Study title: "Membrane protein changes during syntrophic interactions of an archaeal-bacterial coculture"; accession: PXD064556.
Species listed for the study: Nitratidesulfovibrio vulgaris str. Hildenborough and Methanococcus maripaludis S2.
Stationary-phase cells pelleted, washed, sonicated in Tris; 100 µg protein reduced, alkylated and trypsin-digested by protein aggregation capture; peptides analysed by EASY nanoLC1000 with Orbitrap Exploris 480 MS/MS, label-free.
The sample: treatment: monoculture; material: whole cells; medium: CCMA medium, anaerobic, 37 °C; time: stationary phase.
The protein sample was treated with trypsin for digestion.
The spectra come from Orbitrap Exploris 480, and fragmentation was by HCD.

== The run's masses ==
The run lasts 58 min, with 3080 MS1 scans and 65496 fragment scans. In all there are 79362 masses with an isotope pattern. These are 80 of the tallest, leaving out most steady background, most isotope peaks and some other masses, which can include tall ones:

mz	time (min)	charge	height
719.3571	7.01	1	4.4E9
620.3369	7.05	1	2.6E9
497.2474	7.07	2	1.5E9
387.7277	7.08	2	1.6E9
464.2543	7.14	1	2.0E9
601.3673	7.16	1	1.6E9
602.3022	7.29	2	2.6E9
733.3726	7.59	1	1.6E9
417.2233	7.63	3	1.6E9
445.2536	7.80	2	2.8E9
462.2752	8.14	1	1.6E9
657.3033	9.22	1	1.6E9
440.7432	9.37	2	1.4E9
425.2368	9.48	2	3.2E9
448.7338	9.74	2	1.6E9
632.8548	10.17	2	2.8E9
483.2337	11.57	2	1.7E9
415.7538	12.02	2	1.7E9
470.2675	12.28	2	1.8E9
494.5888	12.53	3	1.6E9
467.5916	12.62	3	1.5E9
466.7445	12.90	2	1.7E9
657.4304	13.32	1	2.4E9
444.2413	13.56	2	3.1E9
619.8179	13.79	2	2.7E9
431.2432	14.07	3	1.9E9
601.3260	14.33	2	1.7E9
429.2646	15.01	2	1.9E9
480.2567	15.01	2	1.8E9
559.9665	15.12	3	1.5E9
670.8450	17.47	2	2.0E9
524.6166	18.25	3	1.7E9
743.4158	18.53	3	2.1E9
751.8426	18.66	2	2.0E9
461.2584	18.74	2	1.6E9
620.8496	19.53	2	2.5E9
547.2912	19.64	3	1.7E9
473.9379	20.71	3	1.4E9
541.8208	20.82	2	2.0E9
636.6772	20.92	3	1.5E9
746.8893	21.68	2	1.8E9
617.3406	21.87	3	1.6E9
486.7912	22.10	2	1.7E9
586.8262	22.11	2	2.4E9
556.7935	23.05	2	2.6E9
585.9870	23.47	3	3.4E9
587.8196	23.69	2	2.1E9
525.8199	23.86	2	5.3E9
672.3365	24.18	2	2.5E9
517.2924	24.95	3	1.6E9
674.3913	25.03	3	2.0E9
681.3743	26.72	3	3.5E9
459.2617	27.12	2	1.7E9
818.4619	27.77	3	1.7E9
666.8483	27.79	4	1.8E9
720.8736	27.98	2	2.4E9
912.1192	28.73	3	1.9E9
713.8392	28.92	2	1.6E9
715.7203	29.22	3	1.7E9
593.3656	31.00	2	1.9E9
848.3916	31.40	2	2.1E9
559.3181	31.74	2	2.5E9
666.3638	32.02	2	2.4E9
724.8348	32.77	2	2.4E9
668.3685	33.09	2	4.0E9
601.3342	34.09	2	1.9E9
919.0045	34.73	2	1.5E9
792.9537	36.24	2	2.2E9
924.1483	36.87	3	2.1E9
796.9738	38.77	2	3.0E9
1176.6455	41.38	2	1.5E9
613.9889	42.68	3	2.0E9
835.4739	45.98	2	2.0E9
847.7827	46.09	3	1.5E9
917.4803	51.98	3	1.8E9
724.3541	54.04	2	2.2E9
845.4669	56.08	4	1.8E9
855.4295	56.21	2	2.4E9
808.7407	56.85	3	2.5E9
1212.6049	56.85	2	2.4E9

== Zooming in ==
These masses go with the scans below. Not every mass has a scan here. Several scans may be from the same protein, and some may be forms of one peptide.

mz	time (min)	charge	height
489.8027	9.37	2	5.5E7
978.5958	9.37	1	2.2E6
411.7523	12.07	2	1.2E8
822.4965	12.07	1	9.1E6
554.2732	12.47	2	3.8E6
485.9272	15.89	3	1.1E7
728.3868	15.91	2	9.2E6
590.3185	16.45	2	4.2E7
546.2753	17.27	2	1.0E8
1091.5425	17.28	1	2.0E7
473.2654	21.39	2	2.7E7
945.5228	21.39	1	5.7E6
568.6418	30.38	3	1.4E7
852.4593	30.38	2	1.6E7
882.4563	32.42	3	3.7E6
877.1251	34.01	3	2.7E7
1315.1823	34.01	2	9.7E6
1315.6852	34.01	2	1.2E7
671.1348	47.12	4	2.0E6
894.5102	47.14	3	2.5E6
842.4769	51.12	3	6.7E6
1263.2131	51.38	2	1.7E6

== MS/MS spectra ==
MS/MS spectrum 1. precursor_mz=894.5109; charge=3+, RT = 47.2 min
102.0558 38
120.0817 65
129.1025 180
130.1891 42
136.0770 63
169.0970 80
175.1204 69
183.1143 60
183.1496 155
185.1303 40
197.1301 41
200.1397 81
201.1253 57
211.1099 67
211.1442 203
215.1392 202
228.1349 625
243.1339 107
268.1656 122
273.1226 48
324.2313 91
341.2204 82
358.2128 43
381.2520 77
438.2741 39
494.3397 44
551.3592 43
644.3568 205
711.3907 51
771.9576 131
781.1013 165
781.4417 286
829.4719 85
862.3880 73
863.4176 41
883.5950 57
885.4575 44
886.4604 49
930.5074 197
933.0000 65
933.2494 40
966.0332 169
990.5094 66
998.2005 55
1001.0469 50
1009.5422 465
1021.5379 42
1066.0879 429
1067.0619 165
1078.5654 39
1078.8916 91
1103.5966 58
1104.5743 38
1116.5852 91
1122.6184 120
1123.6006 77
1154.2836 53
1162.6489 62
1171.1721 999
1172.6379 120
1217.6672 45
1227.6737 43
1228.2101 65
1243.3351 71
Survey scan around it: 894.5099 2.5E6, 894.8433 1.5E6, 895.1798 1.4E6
Peptide: LNIPIISAAMDTVSEKDLAIALARR, probability 90%
Identified fragments: 102.0558 is immonium E, 175.1204 is y1, 183.1143 is IS-H2O internal, 183.1496 is IP-CO internal, 185.1303 is LA internal, 200.1397 is a2, 201.1253 is IS internal, 211.1099 is b2-NH3, 211.1442 is IP internal, 228.1349 is b2, 324.2313 is IPI internal, 341.2204 is b3, 438.2741 is b4, 551.3592 is b5, 771.9576 is y14(2+), 829.4719 is y15(2+), 883.5950 is y8, 886.4604 is y16-NH3(2+), 930.5074 is y17(2+), 966.0332 is y18(2+), 1001.0469 is y19-NH3(2+), 1009.5422 is y19(2+), 1066.0879 is y20(2+), 1122.6184 is y21(2+), 1162.6489 is y22-NH3(2+), 1171.1721 is y22(2+)

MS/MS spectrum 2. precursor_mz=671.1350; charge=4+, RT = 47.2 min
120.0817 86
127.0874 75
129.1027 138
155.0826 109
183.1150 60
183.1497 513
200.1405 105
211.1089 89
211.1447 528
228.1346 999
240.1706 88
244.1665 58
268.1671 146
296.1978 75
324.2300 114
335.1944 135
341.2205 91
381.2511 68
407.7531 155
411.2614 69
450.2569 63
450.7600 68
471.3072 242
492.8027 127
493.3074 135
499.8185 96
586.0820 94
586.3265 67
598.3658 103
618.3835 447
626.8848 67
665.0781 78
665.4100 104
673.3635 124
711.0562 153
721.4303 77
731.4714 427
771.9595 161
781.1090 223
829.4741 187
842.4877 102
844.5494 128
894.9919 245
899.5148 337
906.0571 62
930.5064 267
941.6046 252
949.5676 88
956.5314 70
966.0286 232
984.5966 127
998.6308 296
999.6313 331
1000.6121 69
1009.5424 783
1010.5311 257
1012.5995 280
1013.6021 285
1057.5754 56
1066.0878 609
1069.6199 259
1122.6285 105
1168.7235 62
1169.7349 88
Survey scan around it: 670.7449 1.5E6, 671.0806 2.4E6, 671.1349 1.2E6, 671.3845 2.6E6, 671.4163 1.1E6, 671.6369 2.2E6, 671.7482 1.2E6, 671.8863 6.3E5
The same neutral mass as scan 1, at another charge and at about the same time. Recurring here: that scan's b3, y14(2+), y15(2+), y17(2+), y18(2+), y19(2+), y20(2+) and y21(2+).
Peptide: LNIPIISAAMDTVSEKDLAIALARR, probability 99%
Identified fragments: 200.1405 is a2, 211.1089 is b2-NH3, 228.1346 is b2, 324.2300 is IPI internal, 341.2205 is b3, 411.2614 is PIIS internal, 499.8185 is y9(2+), 586.0820 is y22(4+), 673.3635 is y19(3+), 711.0562 is y20(3+), 721.4303 is y13(2+), 771.9595 is y14(2+), 781.1090 is y22(3+), 829.4741 is y15(2+), 894.9919 is y16(2+), 930.5064 is y17(2+), 956.5314 is b18(2+), 966.0286 is y18(2+), 998.6308 is y9, 999.6313 is y9 iso1, 1009.5424 is y19(2+), 1057.5754 is y20-NH3(2+), 1066.0878 is y20(2+), 1122.6285 is y21(2+)
Further peaks fit a co-eluting peptide: LSLRQPFGIGPIIGLITSK [z=3] - 335.1944 is y3, 618.3835 is y6, 731.4714 is y7, 842.4877 is b7, 844.5494 is y8, 899.5148 is b8, 941.6046 is y9, 1012.5995 is b9, 1069.6199 is b10

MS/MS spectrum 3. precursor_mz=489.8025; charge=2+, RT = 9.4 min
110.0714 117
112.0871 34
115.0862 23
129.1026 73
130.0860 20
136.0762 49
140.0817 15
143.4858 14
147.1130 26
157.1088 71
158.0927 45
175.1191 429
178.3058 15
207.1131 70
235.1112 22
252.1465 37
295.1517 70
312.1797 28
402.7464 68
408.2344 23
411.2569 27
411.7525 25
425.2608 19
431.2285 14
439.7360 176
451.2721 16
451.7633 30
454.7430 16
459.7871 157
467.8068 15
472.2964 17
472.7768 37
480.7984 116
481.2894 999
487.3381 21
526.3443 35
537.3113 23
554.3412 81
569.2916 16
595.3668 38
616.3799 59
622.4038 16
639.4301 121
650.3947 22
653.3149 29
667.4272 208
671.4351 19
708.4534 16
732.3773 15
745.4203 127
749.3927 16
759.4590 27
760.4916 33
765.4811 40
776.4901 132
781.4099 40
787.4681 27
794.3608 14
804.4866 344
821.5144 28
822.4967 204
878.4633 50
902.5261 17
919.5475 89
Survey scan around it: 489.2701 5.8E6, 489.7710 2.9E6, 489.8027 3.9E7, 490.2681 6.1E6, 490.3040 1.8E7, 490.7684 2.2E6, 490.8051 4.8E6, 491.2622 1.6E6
Peptide: RGGIAVIHR, probability 99%
Identified fragments: 110.0714 is immonium H, 112.0871 is immonium R-NH3, 157.1088 is y1-H2O, 158.0927 is y1-NH3, 175.1191 is y1, 295.1517 is y2-NH3, 312.1797 is y2, 402.7464 is b8(2+), 408.2344 is y3-NH3, 411.7525 is y8(2+), 425.2608 is y3, 480.7984 is precursor-H2O(2+), 481.2894 is precursor-NH3(2+), 526.3443 is a6, 537.3113 is b6-NH3, 554.3412 is b6, 595.3668 is y5, 639.4301 is a7, 650.3947 is b7-NH3, 667.4272 is b7, 708.4534 is y6, 765.4811 is y7, 776.4901 is a8, 804.4866 is b8, 822.4967 is y8
Further peaks fit a co-eluting peptide: VPKEDVYK [z=2] - 147.1130 is y1, 569.2916 is b5, 653.3149 is y5, 781.4099 is y6, 878.4633 is y7

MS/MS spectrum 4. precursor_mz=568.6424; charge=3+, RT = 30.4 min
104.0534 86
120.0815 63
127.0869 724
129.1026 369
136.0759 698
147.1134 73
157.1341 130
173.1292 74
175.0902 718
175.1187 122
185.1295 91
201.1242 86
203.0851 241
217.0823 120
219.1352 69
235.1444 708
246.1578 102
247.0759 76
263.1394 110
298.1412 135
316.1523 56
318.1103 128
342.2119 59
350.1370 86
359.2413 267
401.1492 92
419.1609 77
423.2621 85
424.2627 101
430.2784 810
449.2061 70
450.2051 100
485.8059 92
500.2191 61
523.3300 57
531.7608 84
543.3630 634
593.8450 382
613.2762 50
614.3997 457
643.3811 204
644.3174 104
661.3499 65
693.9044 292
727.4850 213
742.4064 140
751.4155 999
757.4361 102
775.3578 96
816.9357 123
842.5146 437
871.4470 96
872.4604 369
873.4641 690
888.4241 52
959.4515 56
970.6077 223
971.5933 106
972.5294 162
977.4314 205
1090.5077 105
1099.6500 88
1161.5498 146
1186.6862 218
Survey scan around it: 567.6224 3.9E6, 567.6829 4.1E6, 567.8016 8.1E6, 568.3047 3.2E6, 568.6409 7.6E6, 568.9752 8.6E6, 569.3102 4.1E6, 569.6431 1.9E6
Peptide: AMDTVSEKDLAIALAR, probability 99%
Identified fragments: 104.0534 is immonium M, 157.1341 is LA-CO internal, 173.1292 is TV-CO internal, 175.0902 is a2, 175.1187 is y1, 185.1295 is LA internal, 201.1242 is TV internal, 203.0851 is b2, 217.0823 is DT internal, 246.1578 is y2, 247.0759 is MD internal, 298.1412 is DTV-H2O internal, 316.1523 is DTV internal, 318.1103 is b3, 342.2119 is y3-NH3, 359.2413 is y3, 401.1492 is b4-H2O, 419.1609 is b4, 430.2784 is y4, 485.8059 is y9(2+), 500.2191 is b5-H2O, 543.3630 is y5, 593.8450 is y11(2+), 614.3997 is y6, 643.3811 is y12(2+), 693.9044 is y13(2+), 727.4850 is y7, 742.4064 is y14-H2O(2+), 751.4155 is y14(2+), 816.9357 is y15(2+), 842.5146 is y8, 970.6077 is y9, 977.4314 is b9, 1090.5077 is b10, 1099.6500 is y10, 1161.5498 is b11, 1186.6862 is y11

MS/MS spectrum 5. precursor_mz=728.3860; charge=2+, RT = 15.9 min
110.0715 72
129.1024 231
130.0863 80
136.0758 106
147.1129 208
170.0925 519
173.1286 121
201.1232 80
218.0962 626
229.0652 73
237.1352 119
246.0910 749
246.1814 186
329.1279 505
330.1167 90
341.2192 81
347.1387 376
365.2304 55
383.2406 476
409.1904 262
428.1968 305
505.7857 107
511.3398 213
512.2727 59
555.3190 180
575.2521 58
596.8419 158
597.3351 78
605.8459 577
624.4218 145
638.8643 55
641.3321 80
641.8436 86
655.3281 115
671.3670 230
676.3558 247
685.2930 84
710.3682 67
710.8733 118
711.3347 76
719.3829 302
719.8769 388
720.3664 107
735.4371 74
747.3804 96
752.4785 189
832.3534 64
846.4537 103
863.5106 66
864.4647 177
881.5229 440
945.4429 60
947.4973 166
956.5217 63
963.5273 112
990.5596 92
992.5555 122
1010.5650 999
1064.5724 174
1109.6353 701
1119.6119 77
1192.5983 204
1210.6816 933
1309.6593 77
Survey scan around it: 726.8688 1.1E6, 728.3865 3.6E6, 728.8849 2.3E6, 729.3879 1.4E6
Peptide: NMTVEEQLKHVK, probability 99%
Identified fragments: 110.0715 is immonium H, 129.1024 is y1-H2O, 130.0863 is y1-NH3, 147.1129 is y1, 173.1286 is TV-CO internal, 201.1232 is TV internal, 218.0962 is a2, 229.0652 is b2-NH3, 237.1352 is HV internal, 246.0910 is b2, 246.1814 is y2, 329.1279 is b3-H2O, 330.1167 is b3-NH3, 347.1387 is b3, 365.2304 is y3-H2O, 383.2406 is y3, 428.1968 is b4-H2O, 505.7857 is y8(2+), 511.3398 is y4, 555.3190 is y9(2+), 575.2521 is b5, 596.8419 is y10-H2O(2+), 597.3351 is y10-NH3(2+), 605.8459 is y10(2+), 624.4218 is y5, 655.3281 is b11(2+), 671.3670 is y11(2+), 719.3829 is precursor-H2O(2+), 719.8769 is precursor-NH3(2+), 752.4785 is y6, 832.3534 is b7, 863.5106 is y7-H2O, 881.5229 is y7, 945.4429 is b8, 992.5555 is y8-H2O, 1010.5650 is y8, 1109.6353 is y9, 1210.6816 is y10, 1309.6593 is b11

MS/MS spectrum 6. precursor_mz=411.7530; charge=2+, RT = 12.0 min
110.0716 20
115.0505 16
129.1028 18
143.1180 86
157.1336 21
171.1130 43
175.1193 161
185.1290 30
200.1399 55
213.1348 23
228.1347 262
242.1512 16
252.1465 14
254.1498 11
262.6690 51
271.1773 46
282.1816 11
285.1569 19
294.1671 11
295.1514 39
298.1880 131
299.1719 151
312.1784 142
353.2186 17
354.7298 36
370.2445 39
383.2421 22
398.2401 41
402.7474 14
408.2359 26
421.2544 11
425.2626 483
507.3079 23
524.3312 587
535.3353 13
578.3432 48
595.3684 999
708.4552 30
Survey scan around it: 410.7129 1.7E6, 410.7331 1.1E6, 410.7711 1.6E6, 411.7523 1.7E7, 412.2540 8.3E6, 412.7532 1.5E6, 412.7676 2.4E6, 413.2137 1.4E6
Compared with scan 3, the neutral mass is about 156.10 Da lighter. Recurring here: that scan's y1, y2, y3, y5 and y6. Shifted by that mass: scan 3's b6 to 398.2401 (b5 here).
Peptide: GGIAVIHR, probability 99%
Identified fragments: 110.0716 is immonium H, 115.0505 is b2, 143.1180 is GI-CO internal, 157.1336 is IA-CO internal, 171.1130 is GI internal, 175.1193 is y1, 185.1290 is IA internal, 200.1399 is a3, 228.1347 is b3, 242.1512 is GIA internal, 262.6690 is y4(2+), 271.1773 is a4, 294.1671 is y2-H2O, 295.1514 is y2-NH3, 298.1880 is y5(2+), 299.1719 is b4, 312.1784 is y2, 354.7298 is y6(2+), 370.2445 is a5, 383.2421 is y7(2+), 398.2401 is b5, 402.7474 is precursor-H2O(2+), 408.2359 is y3-NH3, 421.2544 is AVIH internal, 425.2626 is y3, 507.3079 is y4-NH3, 524.3312 is y4, 578.3432 is y5-NH3, 595.3684 is y5, 708.4552 is y6

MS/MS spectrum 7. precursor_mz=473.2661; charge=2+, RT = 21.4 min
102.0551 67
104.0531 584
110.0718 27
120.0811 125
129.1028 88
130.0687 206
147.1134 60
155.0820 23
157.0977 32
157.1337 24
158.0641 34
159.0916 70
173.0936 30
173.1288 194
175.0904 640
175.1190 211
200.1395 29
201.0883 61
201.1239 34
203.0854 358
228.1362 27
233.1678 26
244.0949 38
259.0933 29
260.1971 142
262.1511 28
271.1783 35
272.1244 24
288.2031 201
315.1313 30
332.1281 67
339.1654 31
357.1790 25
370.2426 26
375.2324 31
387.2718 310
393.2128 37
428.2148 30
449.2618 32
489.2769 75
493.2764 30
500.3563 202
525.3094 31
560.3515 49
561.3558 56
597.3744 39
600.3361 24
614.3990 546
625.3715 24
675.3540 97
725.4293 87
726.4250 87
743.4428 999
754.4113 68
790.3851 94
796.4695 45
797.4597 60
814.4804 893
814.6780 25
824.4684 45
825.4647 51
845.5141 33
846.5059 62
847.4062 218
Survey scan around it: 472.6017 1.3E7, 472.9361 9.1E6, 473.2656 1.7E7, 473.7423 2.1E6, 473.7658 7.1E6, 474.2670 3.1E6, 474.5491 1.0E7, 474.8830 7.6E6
Peptide: MAENLVIR, probability 99%
Identified fragments: 102.0551 is immonium E, 104.0531 is immonium M, 173.0936 is AE-CO internal, 175.0904 is a2, 175.1190 is y1, 200.1395 is NL-CO internal, 201.0883 is AE internal, 203.0854 is b2, 228.1362 is NL internal, 244.0949 is EN internal, 271.1783 is y2-NH3, 288.2031 is y2, 315.1313 is AEN internal, 332.1281 is b3, 339.1654 is ENL-H2O internal, 357.1790 is ENL internal, 370.2426 is y3-NH3, 387.2718 is y3, 428.2148 is AENL internal, 500.3563 is y4, 597.3744 is y5-NH3, 614.3990 is y5, 725.4293 is y6-H2O, 743.4428 is y6, 796.4695 is y7-H2O, 797.4597 is y7-NH3, 814.4804 is y7

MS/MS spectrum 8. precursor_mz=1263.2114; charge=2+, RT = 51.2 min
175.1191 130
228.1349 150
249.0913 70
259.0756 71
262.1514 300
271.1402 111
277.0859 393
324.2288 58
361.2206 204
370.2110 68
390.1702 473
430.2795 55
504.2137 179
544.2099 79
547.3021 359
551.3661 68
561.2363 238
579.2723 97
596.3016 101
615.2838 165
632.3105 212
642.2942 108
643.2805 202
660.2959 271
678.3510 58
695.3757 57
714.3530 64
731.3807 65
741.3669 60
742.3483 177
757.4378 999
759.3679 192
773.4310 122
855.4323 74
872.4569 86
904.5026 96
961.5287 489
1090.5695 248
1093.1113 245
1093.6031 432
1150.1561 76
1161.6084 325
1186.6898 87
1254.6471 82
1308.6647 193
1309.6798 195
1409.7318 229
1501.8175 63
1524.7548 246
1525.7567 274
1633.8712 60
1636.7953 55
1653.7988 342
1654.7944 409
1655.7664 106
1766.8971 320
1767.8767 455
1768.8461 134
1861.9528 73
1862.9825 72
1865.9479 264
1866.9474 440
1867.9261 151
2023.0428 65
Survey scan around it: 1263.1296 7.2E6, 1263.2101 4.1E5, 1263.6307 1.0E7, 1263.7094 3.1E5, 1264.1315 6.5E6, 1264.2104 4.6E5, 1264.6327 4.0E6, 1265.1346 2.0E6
Against scan 1, this peptide measures about 156.10 Da lighter. Shared peaks include scan 1's b2, b5 and y1. Shifted by that mass, divided by the ion's charge: scan 1's y22(2+) to 1093.1113 (y21(2+) here).
Peptide: LNIPIISAAMDTVSEKDLAIALAR, probability 90%
Identified fragments: 175.1191 is y1, 228.1349 is b2, 430.2795 is y4, 551.3661 is b5, 1093.1113 is y21(2+), 1186.6898 is y11, 1409.7318 is b14-NH3, 1501.8175 is y14, 1861.9528 is y18
Further peaks fit a co-eluting peptide: M[Oxidation]ELNGVVIEDTFAEGFPIWVSR [z=2] - 262.1514 is y2, 277.0859 is b2, 361.2206 is y3, 390.1702 is b3, 504.2137 is b4, 547.3021 is y4, 561.2363 is b5, 757.4378 is y6, 872.4569 is b8, 904.5026 is y7, 961.5287 is y8, 1090.5695 is y9, 1161.6084 is y10, 1524.7548 is y13, 1653.7988 is y14, 1865.9479 is y16

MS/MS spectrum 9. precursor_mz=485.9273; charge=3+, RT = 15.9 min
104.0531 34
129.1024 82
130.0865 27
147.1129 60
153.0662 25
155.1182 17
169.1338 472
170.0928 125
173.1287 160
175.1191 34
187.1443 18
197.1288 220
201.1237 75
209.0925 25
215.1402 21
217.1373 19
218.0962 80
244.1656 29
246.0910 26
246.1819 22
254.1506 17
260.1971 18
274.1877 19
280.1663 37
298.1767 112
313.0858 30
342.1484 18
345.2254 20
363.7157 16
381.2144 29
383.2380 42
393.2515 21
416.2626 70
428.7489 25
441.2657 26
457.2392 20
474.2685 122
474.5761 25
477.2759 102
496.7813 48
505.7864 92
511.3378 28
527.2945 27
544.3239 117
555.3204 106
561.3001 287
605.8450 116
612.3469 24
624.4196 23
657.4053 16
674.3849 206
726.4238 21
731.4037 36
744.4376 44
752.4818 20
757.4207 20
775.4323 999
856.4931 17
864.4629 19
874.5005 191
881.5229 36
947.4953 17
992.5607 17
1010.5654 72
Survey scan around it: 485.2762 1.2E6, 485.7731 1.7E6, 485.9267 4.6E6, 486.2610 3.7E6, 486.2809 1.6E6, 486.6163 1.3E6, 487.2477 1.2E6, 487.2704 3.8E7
Same neutral mass as scan 5, in a different charge state and at about the same time. Recurring here: scan 5's y4, y5, y6, y7, y8, y8(2+), y9(2+) and y10(2+).
Peptide: NMTVEEQLKHVK, probability 99%
Identified fragments: 104.0531 is immonium M, 129.1024 is y1-H2O, 130.0865 is y1-NH3, 147.1129 is y1, 218.0962 is a2, 246.0910 is b2, 246.1819 is y2, 383.2380 is y3, 441.2657 is y7(2+), 496.7813 is y8-H2O(2+), 505.7864 is y8(2+), 511.3378 is y4, 555.3204 is y9(2+), 605.8450 is y10(2+), 624.4196 is y5, 752.4818 is y6, 881.5229 is y7, 992.5607 is y8-H2O, 1010.5654 is y8
Further peaks fit a co-eluting peptide: EPSIQAAVR [z=2] - 175.1191 is y1, 274.1877 is y2, 345.2254 is y3, 416.2626 is y4, 544.3239 is y5, 657.4053 is y6, 744.4376 is y7

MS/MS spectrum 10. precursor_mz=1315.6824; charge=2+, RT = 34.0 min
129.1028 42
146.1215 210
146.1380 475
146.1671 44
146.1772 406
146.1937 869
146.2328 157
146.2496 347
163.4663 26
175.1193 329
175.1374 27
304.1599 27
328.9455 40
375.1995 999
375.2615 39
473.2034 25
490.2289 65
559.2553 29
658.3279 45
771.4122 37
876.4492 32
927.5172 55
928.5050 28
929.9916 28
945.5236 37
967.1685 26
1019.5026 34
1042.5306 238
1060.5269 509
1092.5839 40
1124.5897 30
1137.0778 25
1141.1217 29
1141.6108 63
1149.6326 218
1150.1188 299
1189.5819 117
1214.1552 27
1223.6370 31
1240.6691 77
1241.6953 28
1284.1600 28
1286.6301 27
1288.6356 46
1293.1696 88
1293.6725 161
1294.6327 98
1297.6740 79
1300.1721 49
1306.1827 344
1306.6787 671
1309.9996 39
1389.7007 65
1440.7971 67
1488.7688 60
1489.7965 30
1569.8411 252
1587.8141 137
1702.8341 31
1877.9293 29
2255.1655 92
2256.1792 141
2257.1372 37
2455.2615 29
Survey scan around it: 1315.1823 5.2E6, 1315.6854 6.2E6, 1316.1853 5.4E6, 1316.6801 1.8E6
Peptide: MAENLVIRDVVTVEPSSSVLDAER via the M+1 peak, probability 99%
Identified fragments: 175.1193 is y1, 304.1599 is y2, 375.1995 is y3, 473.2034 is y4-NH3, 490.2289 is y4, 559.2553 is b5, 658.3279 is b6, 771.4122 is b7, 876.4492 is y8, 927.5172 is b8, 929.9916 is y17(2+), 1042.5306 is b9, 1060.5269 is y10, 1092.5839 is y20(2+), 1124.5897 is b10-NH3, 1141.1217 is y21-NH3(2+), 1141.6108 is b10, 1149.6326 is y21(2+), 1189.5819 is y11, 1214.1552 is y22(2+), 1223.6370 is b11-NH3, 1240.6691 is b11, 1288.6356 is y12, 1306.1827 is precursor-H2O(2+), 1306.6787 is precursor-NH3(2+), 1389.7007 is y13, 1440.7971 is b13, 1488.7688 is y14, 1569.8411 is b14, 1587.8141 is y15, 1702.8341 is y16, 2255.1655 is b21, 2256.1792 is b21 iso1, 2455.2615 is b23

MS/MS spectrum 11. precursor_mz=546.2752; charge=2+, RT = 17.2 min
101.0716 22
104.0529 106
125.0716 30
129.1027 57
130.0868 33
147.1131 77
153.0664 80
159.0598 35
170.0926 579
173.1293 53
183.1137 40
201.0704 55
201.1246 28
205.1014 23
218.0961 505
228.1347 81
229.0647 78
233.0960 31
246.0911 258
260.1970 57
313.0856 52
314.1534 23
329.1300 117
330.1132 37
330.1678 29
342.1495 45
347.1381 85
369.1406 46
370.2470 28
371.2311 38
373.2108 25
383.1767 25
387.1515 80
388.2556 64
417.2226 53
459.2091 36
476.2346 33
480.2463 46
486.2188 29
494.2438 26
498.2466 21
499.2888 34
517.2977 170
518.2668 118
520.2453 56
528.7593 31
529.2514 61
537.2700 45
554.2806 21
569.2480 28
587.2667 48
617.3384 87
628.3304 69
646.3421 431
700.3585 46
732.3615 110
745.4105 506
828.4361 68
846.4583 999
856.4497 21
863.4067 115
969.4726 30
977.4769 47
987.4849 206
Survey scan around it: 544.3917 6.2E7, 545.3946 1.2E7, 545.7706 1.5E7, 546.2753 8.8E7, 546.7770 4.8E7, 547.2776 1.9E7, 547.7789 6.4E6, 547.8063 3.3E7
Relative to scan 5, this peptide measures about 364.22 Da lighter. Shared peaks include scan 5's b2, b3 and y1. Moved by the same mass: scan 5's y5 to 260.1970 (y2 here), y6 to 388.2556 (y3 here), y7 to 517.2977 (y4 here), y8 to 646.3421 (y5 here), y9 to 745.4105 (y6 here).
Peptide: NMTVEEQLK, probability 99%
Identified fragments: 101.0716 is immonium Q, 104.0529 is immonium M, 129.1027 is y1-H2O, 130.0868 is y1-NH3, 147.1131 is y1, 173.1293 is TV-CO internal, 183.1137 is TV-H2O internal, 201.1246 is TV internal, 205.1014 is MT-CO internal, 218.0961 is a2, 229.0647 is b2-NH3, 233.0960 is MT internal, 246.0911 is b2, 260.1970 is y2, 329.1300 is b3-H2O, 330.1132 is b3-NH3, 330.1678 is TVE internal, 347.1381 is b3, 369.1406 is EEQ-H2O internal, 370.2470 is y3-H2O, 371.2311 is y3-NH3, 373.2108 is y6(2+), 387.1515 is EEQ internal, 388.2556 is y3, 459.2091 is TVEE internal, 480.2463 is y8-H2O(2+), 486.2188 is VEEQ internal, 499.2888 is y4-H2O, 517.2977 is y4, 537.2700 is precursor-H2O(2+), 628.3304 is y5-H2O, 646.3421 is y5, 745.4105 is y6, 846.4583 is y7
Further peaks fit a co-eluting peptide: LNMDVTGNAR [z=2] - 228.1347 is b2, 417.2226 is y4, 518.2668 is y5, 617.3384 is y6, 732.3615 is y7, 863.4067 is y8

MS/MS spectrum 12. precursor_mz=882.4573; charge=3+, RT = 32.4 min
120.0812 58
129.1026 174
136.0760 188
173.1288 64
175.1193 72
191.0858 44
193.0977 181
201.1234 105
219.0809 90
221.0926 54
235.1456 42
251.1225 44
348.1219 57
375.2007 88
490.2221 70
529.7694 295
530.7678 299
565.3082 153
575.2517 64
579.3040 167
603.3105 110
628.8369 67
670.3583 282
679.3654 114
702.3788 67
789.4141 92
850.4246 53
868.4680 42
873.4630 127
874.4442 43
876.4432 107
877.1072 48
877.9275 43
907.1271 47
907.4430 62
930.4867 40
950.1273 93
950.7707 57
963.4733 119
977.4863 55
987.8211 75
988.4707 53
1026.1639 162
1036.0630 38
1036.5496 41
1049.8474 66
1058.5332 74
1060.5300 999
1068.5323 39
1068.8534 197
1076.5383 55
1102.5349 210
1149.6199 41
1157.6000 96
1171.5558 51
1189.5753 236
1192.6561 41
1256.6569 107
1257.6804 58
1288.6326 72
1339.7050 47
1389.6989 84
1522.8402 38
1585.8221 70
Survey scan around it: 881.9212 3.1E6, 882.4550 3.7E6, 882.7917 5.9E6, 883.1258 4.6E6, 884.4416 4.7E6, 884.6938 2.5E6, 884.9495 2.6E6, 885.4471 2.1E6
Peptide: M[Oxidation]AENLVIRDVVTVEPSSSVLDAER, probability 99%
Identified fragments: 173.1288 is VT-CO internal, 175.1193 is y1, 191.0858 is a2, 201.1234 is VT internal, 219.0809 is b2, 348.1219 is b3, 375.2007 is y3, 490.2221 is y4, 529.7694 is b9(2+), 530.7678 is y10(2+), 575.2517 is b5, 579.3040 is b10(2+), 603.3105 is y5, 628.8369 is b11(2+), 670.3583 is b12-H2O(2+), 679.3654 is b12(2+), 702.3788 is y6, 789.4141 is y7, 876.4432 is y8, 963.4733 is y9, 1036.0630 is y19(2+), 1058.5332 is b9, 1060.5300 is y10, 1149.6199 is y21(2+), 1157.6000 is b10, 1171.5558 is y11-H2O, 1189.5753 is y11, 1256.6569 is b11, 1288.6326 is y12, 1339.7050 is b12-H2O, 1389.6989 is y13, 1585.8221 is b14

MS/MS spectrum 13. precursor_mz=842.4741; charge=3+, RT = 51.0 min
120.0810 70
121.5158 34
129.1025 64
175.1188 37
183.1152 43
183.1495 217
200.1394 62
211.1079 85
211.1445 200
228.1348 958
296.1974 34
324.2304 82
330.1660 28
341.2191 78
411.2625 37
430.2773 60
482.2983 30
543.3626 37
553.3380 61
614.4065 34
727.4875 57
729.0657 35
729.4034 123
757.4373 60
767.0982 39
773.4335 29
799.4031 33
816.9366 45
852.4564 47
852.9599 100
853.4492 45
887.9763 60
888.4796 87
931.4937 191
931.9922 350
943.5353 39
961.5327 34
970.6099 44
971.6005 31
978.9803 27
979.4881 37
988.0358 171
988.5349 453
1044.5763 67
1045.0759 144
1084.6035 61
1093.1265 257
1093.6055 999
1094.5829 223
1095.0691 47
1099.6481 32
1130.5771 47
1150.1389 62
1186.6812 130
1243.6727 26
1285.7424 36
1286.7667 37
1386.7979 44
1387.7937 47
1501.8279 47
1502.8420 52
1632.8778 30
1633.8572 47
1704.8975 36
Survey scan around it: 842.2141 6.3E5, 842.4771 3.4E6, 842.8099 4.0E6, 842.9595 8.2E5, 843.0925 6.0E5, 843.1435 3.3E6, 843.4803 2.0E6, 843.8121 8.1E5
Same neutral mass as scan 8, in a different charge state and at about the same time. The peaks in common include scan 8's b2, y1, y4, y11 and y14.
Peptide: LNIPIISAAMDTVSEKDLAIALAR, probability 99%
Identified fragments: 175.1188 is y1, 200.1394 is a2, 211.1079 is b2-NH3, 228.1348 is b2, 324.2304 is IPI internal, 341.2191 is b3, 411.2625 is PIIS internal, 430.2773 is y4, 482.2983 is PIISA internal, 543.3626 is y5, 553.3380 is PIISAA internal, 614.4065 is y6, 727.4875 is y7, 729.0657 is y21(3+), 816.9366 is y15(2+), 852.4564 is y16(2+), 887.9763 is y17(2+), 888.4796 is y17(2+) iso1, 931.4937 is y18(2+), 931.9922 is y18(2+) iso1, 970.6099 is y9, 988.0358 is y19(2+), 1044.5763 is y20(2+), 1045.0759 is y20(2+) iso1, 1099.6481 is y10, 1186.6812 is y11, 1285.7424 is y12, 1386.7979 is y13, 1387.7937 is y13 iso1, 1501.8279 is y14, 1502.8420 is y14 iso1, 1632.8778 is y15

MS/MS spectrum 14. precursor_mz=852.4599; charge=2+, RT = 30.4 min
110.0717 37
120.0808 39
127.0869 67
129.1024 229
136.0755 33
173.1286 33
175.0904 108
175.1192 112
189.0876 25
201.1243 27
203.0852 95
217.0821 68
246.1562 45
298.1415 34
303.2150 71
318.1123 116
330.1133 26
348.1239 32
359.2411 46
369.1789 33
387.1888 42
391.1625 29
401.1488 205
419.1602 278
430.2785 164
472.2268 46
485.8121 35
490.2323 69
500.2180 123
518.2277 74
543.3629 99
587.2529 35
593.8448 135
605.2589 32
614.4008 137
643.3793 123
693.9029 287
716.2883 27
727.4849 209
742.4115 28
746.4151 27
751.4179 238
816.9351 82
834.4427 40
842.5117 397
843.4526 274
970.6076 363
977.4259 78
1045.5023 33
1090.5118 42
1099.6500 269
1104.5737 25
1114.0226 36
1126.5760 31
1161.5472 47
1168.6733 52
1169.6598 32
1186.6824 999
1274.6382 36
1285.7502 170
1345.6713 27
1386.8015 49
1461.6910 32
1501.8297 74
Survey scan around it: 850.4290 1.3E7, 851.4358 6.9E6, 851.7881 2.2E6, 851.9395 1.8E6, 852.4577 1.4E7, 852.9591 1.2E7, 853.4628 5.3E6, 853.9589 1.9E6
Same neutral mass as scan 4, in a different charge state and at about the same time. Recurring here: scan 4's y9(2+), y10, y11, y11(2+), y12(2+), y13(2+), y14(2+) and y15(2+).
Peptide: AMDTVSEKDLAIALAR, probability 99%
Identified fragments: 173.1286 is TV-CO internal, 175.0904 is a2, 175.1192 is y1, 189.0876 is DT-CO internal, 201.1243 is TV internal, 203.0852 is b2, 217.0821 is DT internal, 246.1562 is y2, 318.1123 is b3, 330.1133 is MDT-H2O internal, 348.1239 is MDT internal, 359.2411 is y3, 391.1625 is a4, 401.1488 is b4-H2O, 419.1602 is b4, 430.2785 is y4, 485.8121 is y9(2+), 490.2323 is a5, 500.2180 is b5-H2O, 518.2277 is b5, 543.3629 is y5, 587.2529 is b6-H2O, 593.8448 is y11(2+), 605.2589 is b6, 614.4008 is y6, 643.3793 is y12(2+), 693.9029 is y13(2+), 716.2883 is b7-H2O, 727.4849 is y7, 742.4115 is y14-H2O(2+), 751.4179 is y14(2+), 816.9351 is y15(2+), 842.5117 is y8, 843.4526 is precursor-H2O(2+), 970.6076 is y9, 977.4259 is b9, 1090.5118 is b10, 1099.6500 is y10, 1161.5472 is b11, 1168.6733 is y11-H2O, 1169.6598 is y11-NH3, 1186.6824 is y11, 1274.6382 is b12, 1285.7502 is y12, 1345.6713 is b13, 1386.8015 is y13, 1501.8297 is y14

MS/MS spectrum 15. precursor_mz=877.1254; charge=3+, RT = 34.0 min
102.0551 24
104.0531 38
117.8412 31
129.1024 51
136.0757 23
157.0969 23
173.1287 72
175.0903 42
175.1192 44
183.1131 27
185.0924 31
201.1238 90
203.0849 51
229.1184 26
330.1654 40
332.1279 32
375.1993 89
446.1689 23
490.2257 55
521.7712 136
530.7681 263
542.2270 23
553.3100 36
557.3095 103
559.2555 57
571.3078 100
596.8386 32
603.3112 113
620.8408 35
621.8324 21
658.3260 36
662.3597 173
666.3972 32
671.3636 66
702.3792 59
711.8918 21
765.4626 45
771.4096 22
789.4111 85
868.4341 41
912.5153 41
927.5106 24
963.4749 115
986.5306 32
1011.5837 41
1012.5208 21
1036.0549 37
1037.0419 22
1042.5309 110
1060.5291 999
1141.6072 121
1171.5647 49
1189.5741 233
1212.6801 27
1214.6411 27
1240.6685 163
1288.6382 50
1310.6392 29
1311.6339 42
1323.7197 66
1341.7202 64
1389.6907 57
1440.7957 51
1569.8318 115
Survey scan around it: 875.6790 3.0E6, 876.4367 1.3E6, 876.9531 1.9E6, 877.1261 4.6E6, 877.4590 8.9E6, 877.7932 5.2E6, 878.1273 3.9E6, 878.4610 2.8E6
Relative to scan 12, the neutral mass is about 16.00 Da lighter. The peaks in common include that scan's y7, y9, y10, y10(2+), y11, y12, y13 and y19(2+). Shifted by that mass, divided by the ion's charge: scan 12's b2 to 203.0849, b3 to 332.1279, b5 to 559.2555, b9 to 1042.5309, b9(2+) to 521.7712.
Peptide: MAENLVIRDVVTVEPSSSVLDAER, probability 99%
Identified fragments: 102.0551 is immonium E, 104.0531 is immonium M, 157.0969 is PS-CO internal, 173.1287 is VT-CO internal, 175.0903 is a2, 175.1192 is y1, 183.1131 is VT-H2O internal, 185.0924 is PS internal, 201.1238 is VT internal, 203.0849 is b2, 229.1184 is VE internal, 330.1654 is TVE internal, 332.1279 is b3, 375.1993 is y3, 446.1689 is b4, 490.2257 is y4, 521.7712 is b9(2+), 530.7681 is y10(2+), 542.2270 is b5-NH3, 559.2555 is b5, 571.3078 is b10(2+), 603.3112 is y5, 620.8408 is b11(2+), 658.3260 is b6, 662.3597 is b12-H2O(2+), 671.3636 is b12(2+), 702.3792 is y6, 711.8918 is b13-H2O(2+), 771.4096 is b7, 789.4111 is y7, 927.5106 is b8, 963.4749 is y9, 986.5306 is y18(2+), 1036.0549 is y19(2+), 1042.5309 is b9, 1060.5291 is y10, 1141.6072 is b10, 1171.5647 is y11-H2O, 1189.5741 is y11, 1212.6801 is a11, 1240.6685 is b11, 1288.6382 is y12, 1323.7197 is b12-H2O, 1341.7202 is b12, 1389.6907 is y13, 1440.7957 is b13, 1569.8318 is b14

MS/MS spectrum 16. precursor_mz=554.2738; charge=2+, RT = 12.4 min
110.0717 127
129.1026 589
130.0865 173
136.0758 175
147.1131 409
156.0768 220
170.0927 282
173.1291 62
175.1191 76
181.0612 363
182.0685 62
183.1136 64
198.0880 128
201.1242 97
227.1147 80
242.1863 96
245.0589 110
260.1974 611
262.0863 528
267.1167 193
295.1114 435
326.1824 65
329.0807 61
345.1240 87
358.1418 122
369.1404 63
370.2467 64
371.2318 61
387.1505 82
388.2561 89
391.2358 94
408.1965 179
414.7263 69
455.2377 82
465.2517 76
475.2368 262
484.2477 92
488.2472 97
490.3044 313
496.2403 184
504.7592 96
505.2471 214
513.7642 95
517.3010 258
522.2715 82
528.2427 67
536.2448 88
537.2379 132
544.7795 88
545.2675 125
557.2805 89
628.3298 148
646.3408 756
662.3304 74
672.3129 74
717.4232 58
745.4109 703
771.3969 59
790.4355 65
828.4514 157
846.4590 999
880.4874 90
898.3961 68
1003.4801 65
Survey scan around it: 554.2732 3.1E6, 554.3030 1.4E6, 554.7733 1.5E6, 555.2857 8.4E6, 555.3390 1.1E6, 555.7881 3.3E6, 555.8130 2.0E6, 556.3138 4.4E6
Against scan 11, the neutral mass is about 16.00 Da heavier. The peaks in common include that scan's y1, y2, y3, y4, y5, y6 and y7. Moved by the same mass: scan 11's b2 to 262.0863.
Peptide: NM[Oxidation]TVEEQLK, probability 99%
Identified fragments: 129.1026 is y1-H2O, 130.0865 is y1-NH3, 147.1131 is y1, 173.1291 is TV-CO internal, 183.1136 is TV-H2O internal, 198.0880 is b2-CH4SO, 201.1242 is TV internal, 242.1863 is y2-H2O, 245.0589 is b2-NH3, 260.1974 is y2, 262.0863 is b2, 345.1240 is b3-H2O, 369.1404 is EEQ-H2O internal, 370.2467 is y3-H2O, 371.2318 is y3-NH3, 387.1505 is EEQ internal, 388.2561 is y3, 414.7263 is y7-H2O(2+), 488.2472 is y8-H2O(2+), 517.3010 is y4, 522.2715 is precursor-CH4SO(2+), 545.2675 is precursor-H2O(2+), 628.3298 is y5-H2O, 646.3408 is y5, 745.4109 is y6, 828.4514 is y7-H2O, 846.4590 is y7

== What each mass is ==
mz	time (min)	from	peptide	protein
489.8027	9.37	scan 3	RGGIAVIHR	Inosine-5'-monophosphate dehydrogenase (A0A2L1CAG7)
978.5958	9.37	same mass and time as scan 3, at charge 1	RGGIAVIHR	Inosine-5'-monophosphate dehydrogenase (A0A2L1CAG7)
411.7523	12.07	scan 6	GGIAVIHR	Inosine-5'-monophosphate dehydrogenase (A0A2L1CAG7)
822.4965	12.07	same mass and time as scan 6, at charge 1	GGIAVIHR	Inosine-5'-monophosphate dehydrogenase (A0A2L1CAG7)
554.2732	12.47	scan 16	NM[Oxidation]TVEEQLK	Inosine-5'-monophosphate dehydrogenase (A0A2L1CAG7)
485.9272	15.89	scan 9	NMTVEEQLKHVK	Inosine-5'-monophosphate dehydrogenase (A0A2L1CAG7)
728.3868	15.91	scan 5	NMTVEEQLKHVK	Inosine-5'-monophosphate dehydrogenase (A0A2L1CAG7)
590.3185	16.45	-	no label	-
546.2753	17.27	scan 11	NMTVEEQLK	Inosine-5'-monophosphate dehydrogenase (A0A2L1CAG7)
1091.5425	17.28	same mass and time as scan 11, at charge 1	NMTVEEQLK	Inosine-5'-monophosphate dehydrogenase (A0A2L1CAG7)
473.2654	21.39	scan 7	MAENLVIR	Inosine-5'-monophosphate dehydrogenase (A0A2L1CAG7)
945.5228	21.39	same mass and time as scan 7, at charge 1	MAENLVIR	Inosine-5'-monophosphate dehydrogenase (A0A2L1CAG7)
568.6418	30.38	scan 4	AMDTVSEKDLAIALAR	Inosine-5'-monophosphate dehydrogenase (A0A2L1CAG7)
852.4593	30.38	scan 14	AMDTVSEKDLAIALAR	Inosine-5'-monophosphate dehydrogenase (A0A2L1CAG7)
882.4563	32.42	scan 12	M[Oxidation]AENLVIRDVVTVEPSSSVLDAER	Inosine-5'-monophosphate dehydrogenase (A0A2L1CAG7)
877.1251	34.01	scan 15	MAENLVIRDVVTVEPSSSVLDAER	Inosine-5'-monophosphate dehydrogenase (A0A2L1CAG7)
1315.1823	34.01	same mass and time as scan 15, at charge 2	MAENLVIRDVVTVEPSSSVLDAER	Inosine-5'-monophosphate dehydrogenase (A0A2L1CAG7)
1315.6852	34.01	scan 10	MAENLVIRDVVTVEPSSSVLDAER via the M+1 peak	Inosine-5'-monophosphate dehydrogenase (A0A2L1CAG7)
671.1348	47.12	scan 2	LNIPIISAAMDTVSEKDLAIALARR	Inosine-5'-monophosphate dehydrogenase (A0A2L1CAG7)
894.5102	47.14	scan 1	LNIPIISAAMDTVSEKDLAIALARR	Inosine-5'-monophosphate dehydrogenase (A0A2L1CAG7)
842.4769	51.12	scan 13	LNIPIISAAMDTVSEKDLAIALAR	Inosine-5'-monophosphate dehydrogenase (A0A2L1CAG7)
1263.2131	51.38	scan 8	LNIPIISAAMDTVSEKDLAIALAR	Inosine-5'-monophosphate dehydrogenase (A0A2L1CAG7)

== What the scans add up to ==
- Scans 1, 2, 3, 4, 5, 6, 7, 8, 9, 10, 11, 12, 13, 14, 15 and 16: 9 peptides of Inosine-5'-monophosphate dehydrogenase (guaB_3, A0A2L1CAG7). These scans cover residues 43-87 and 91-114 of its 496 residues.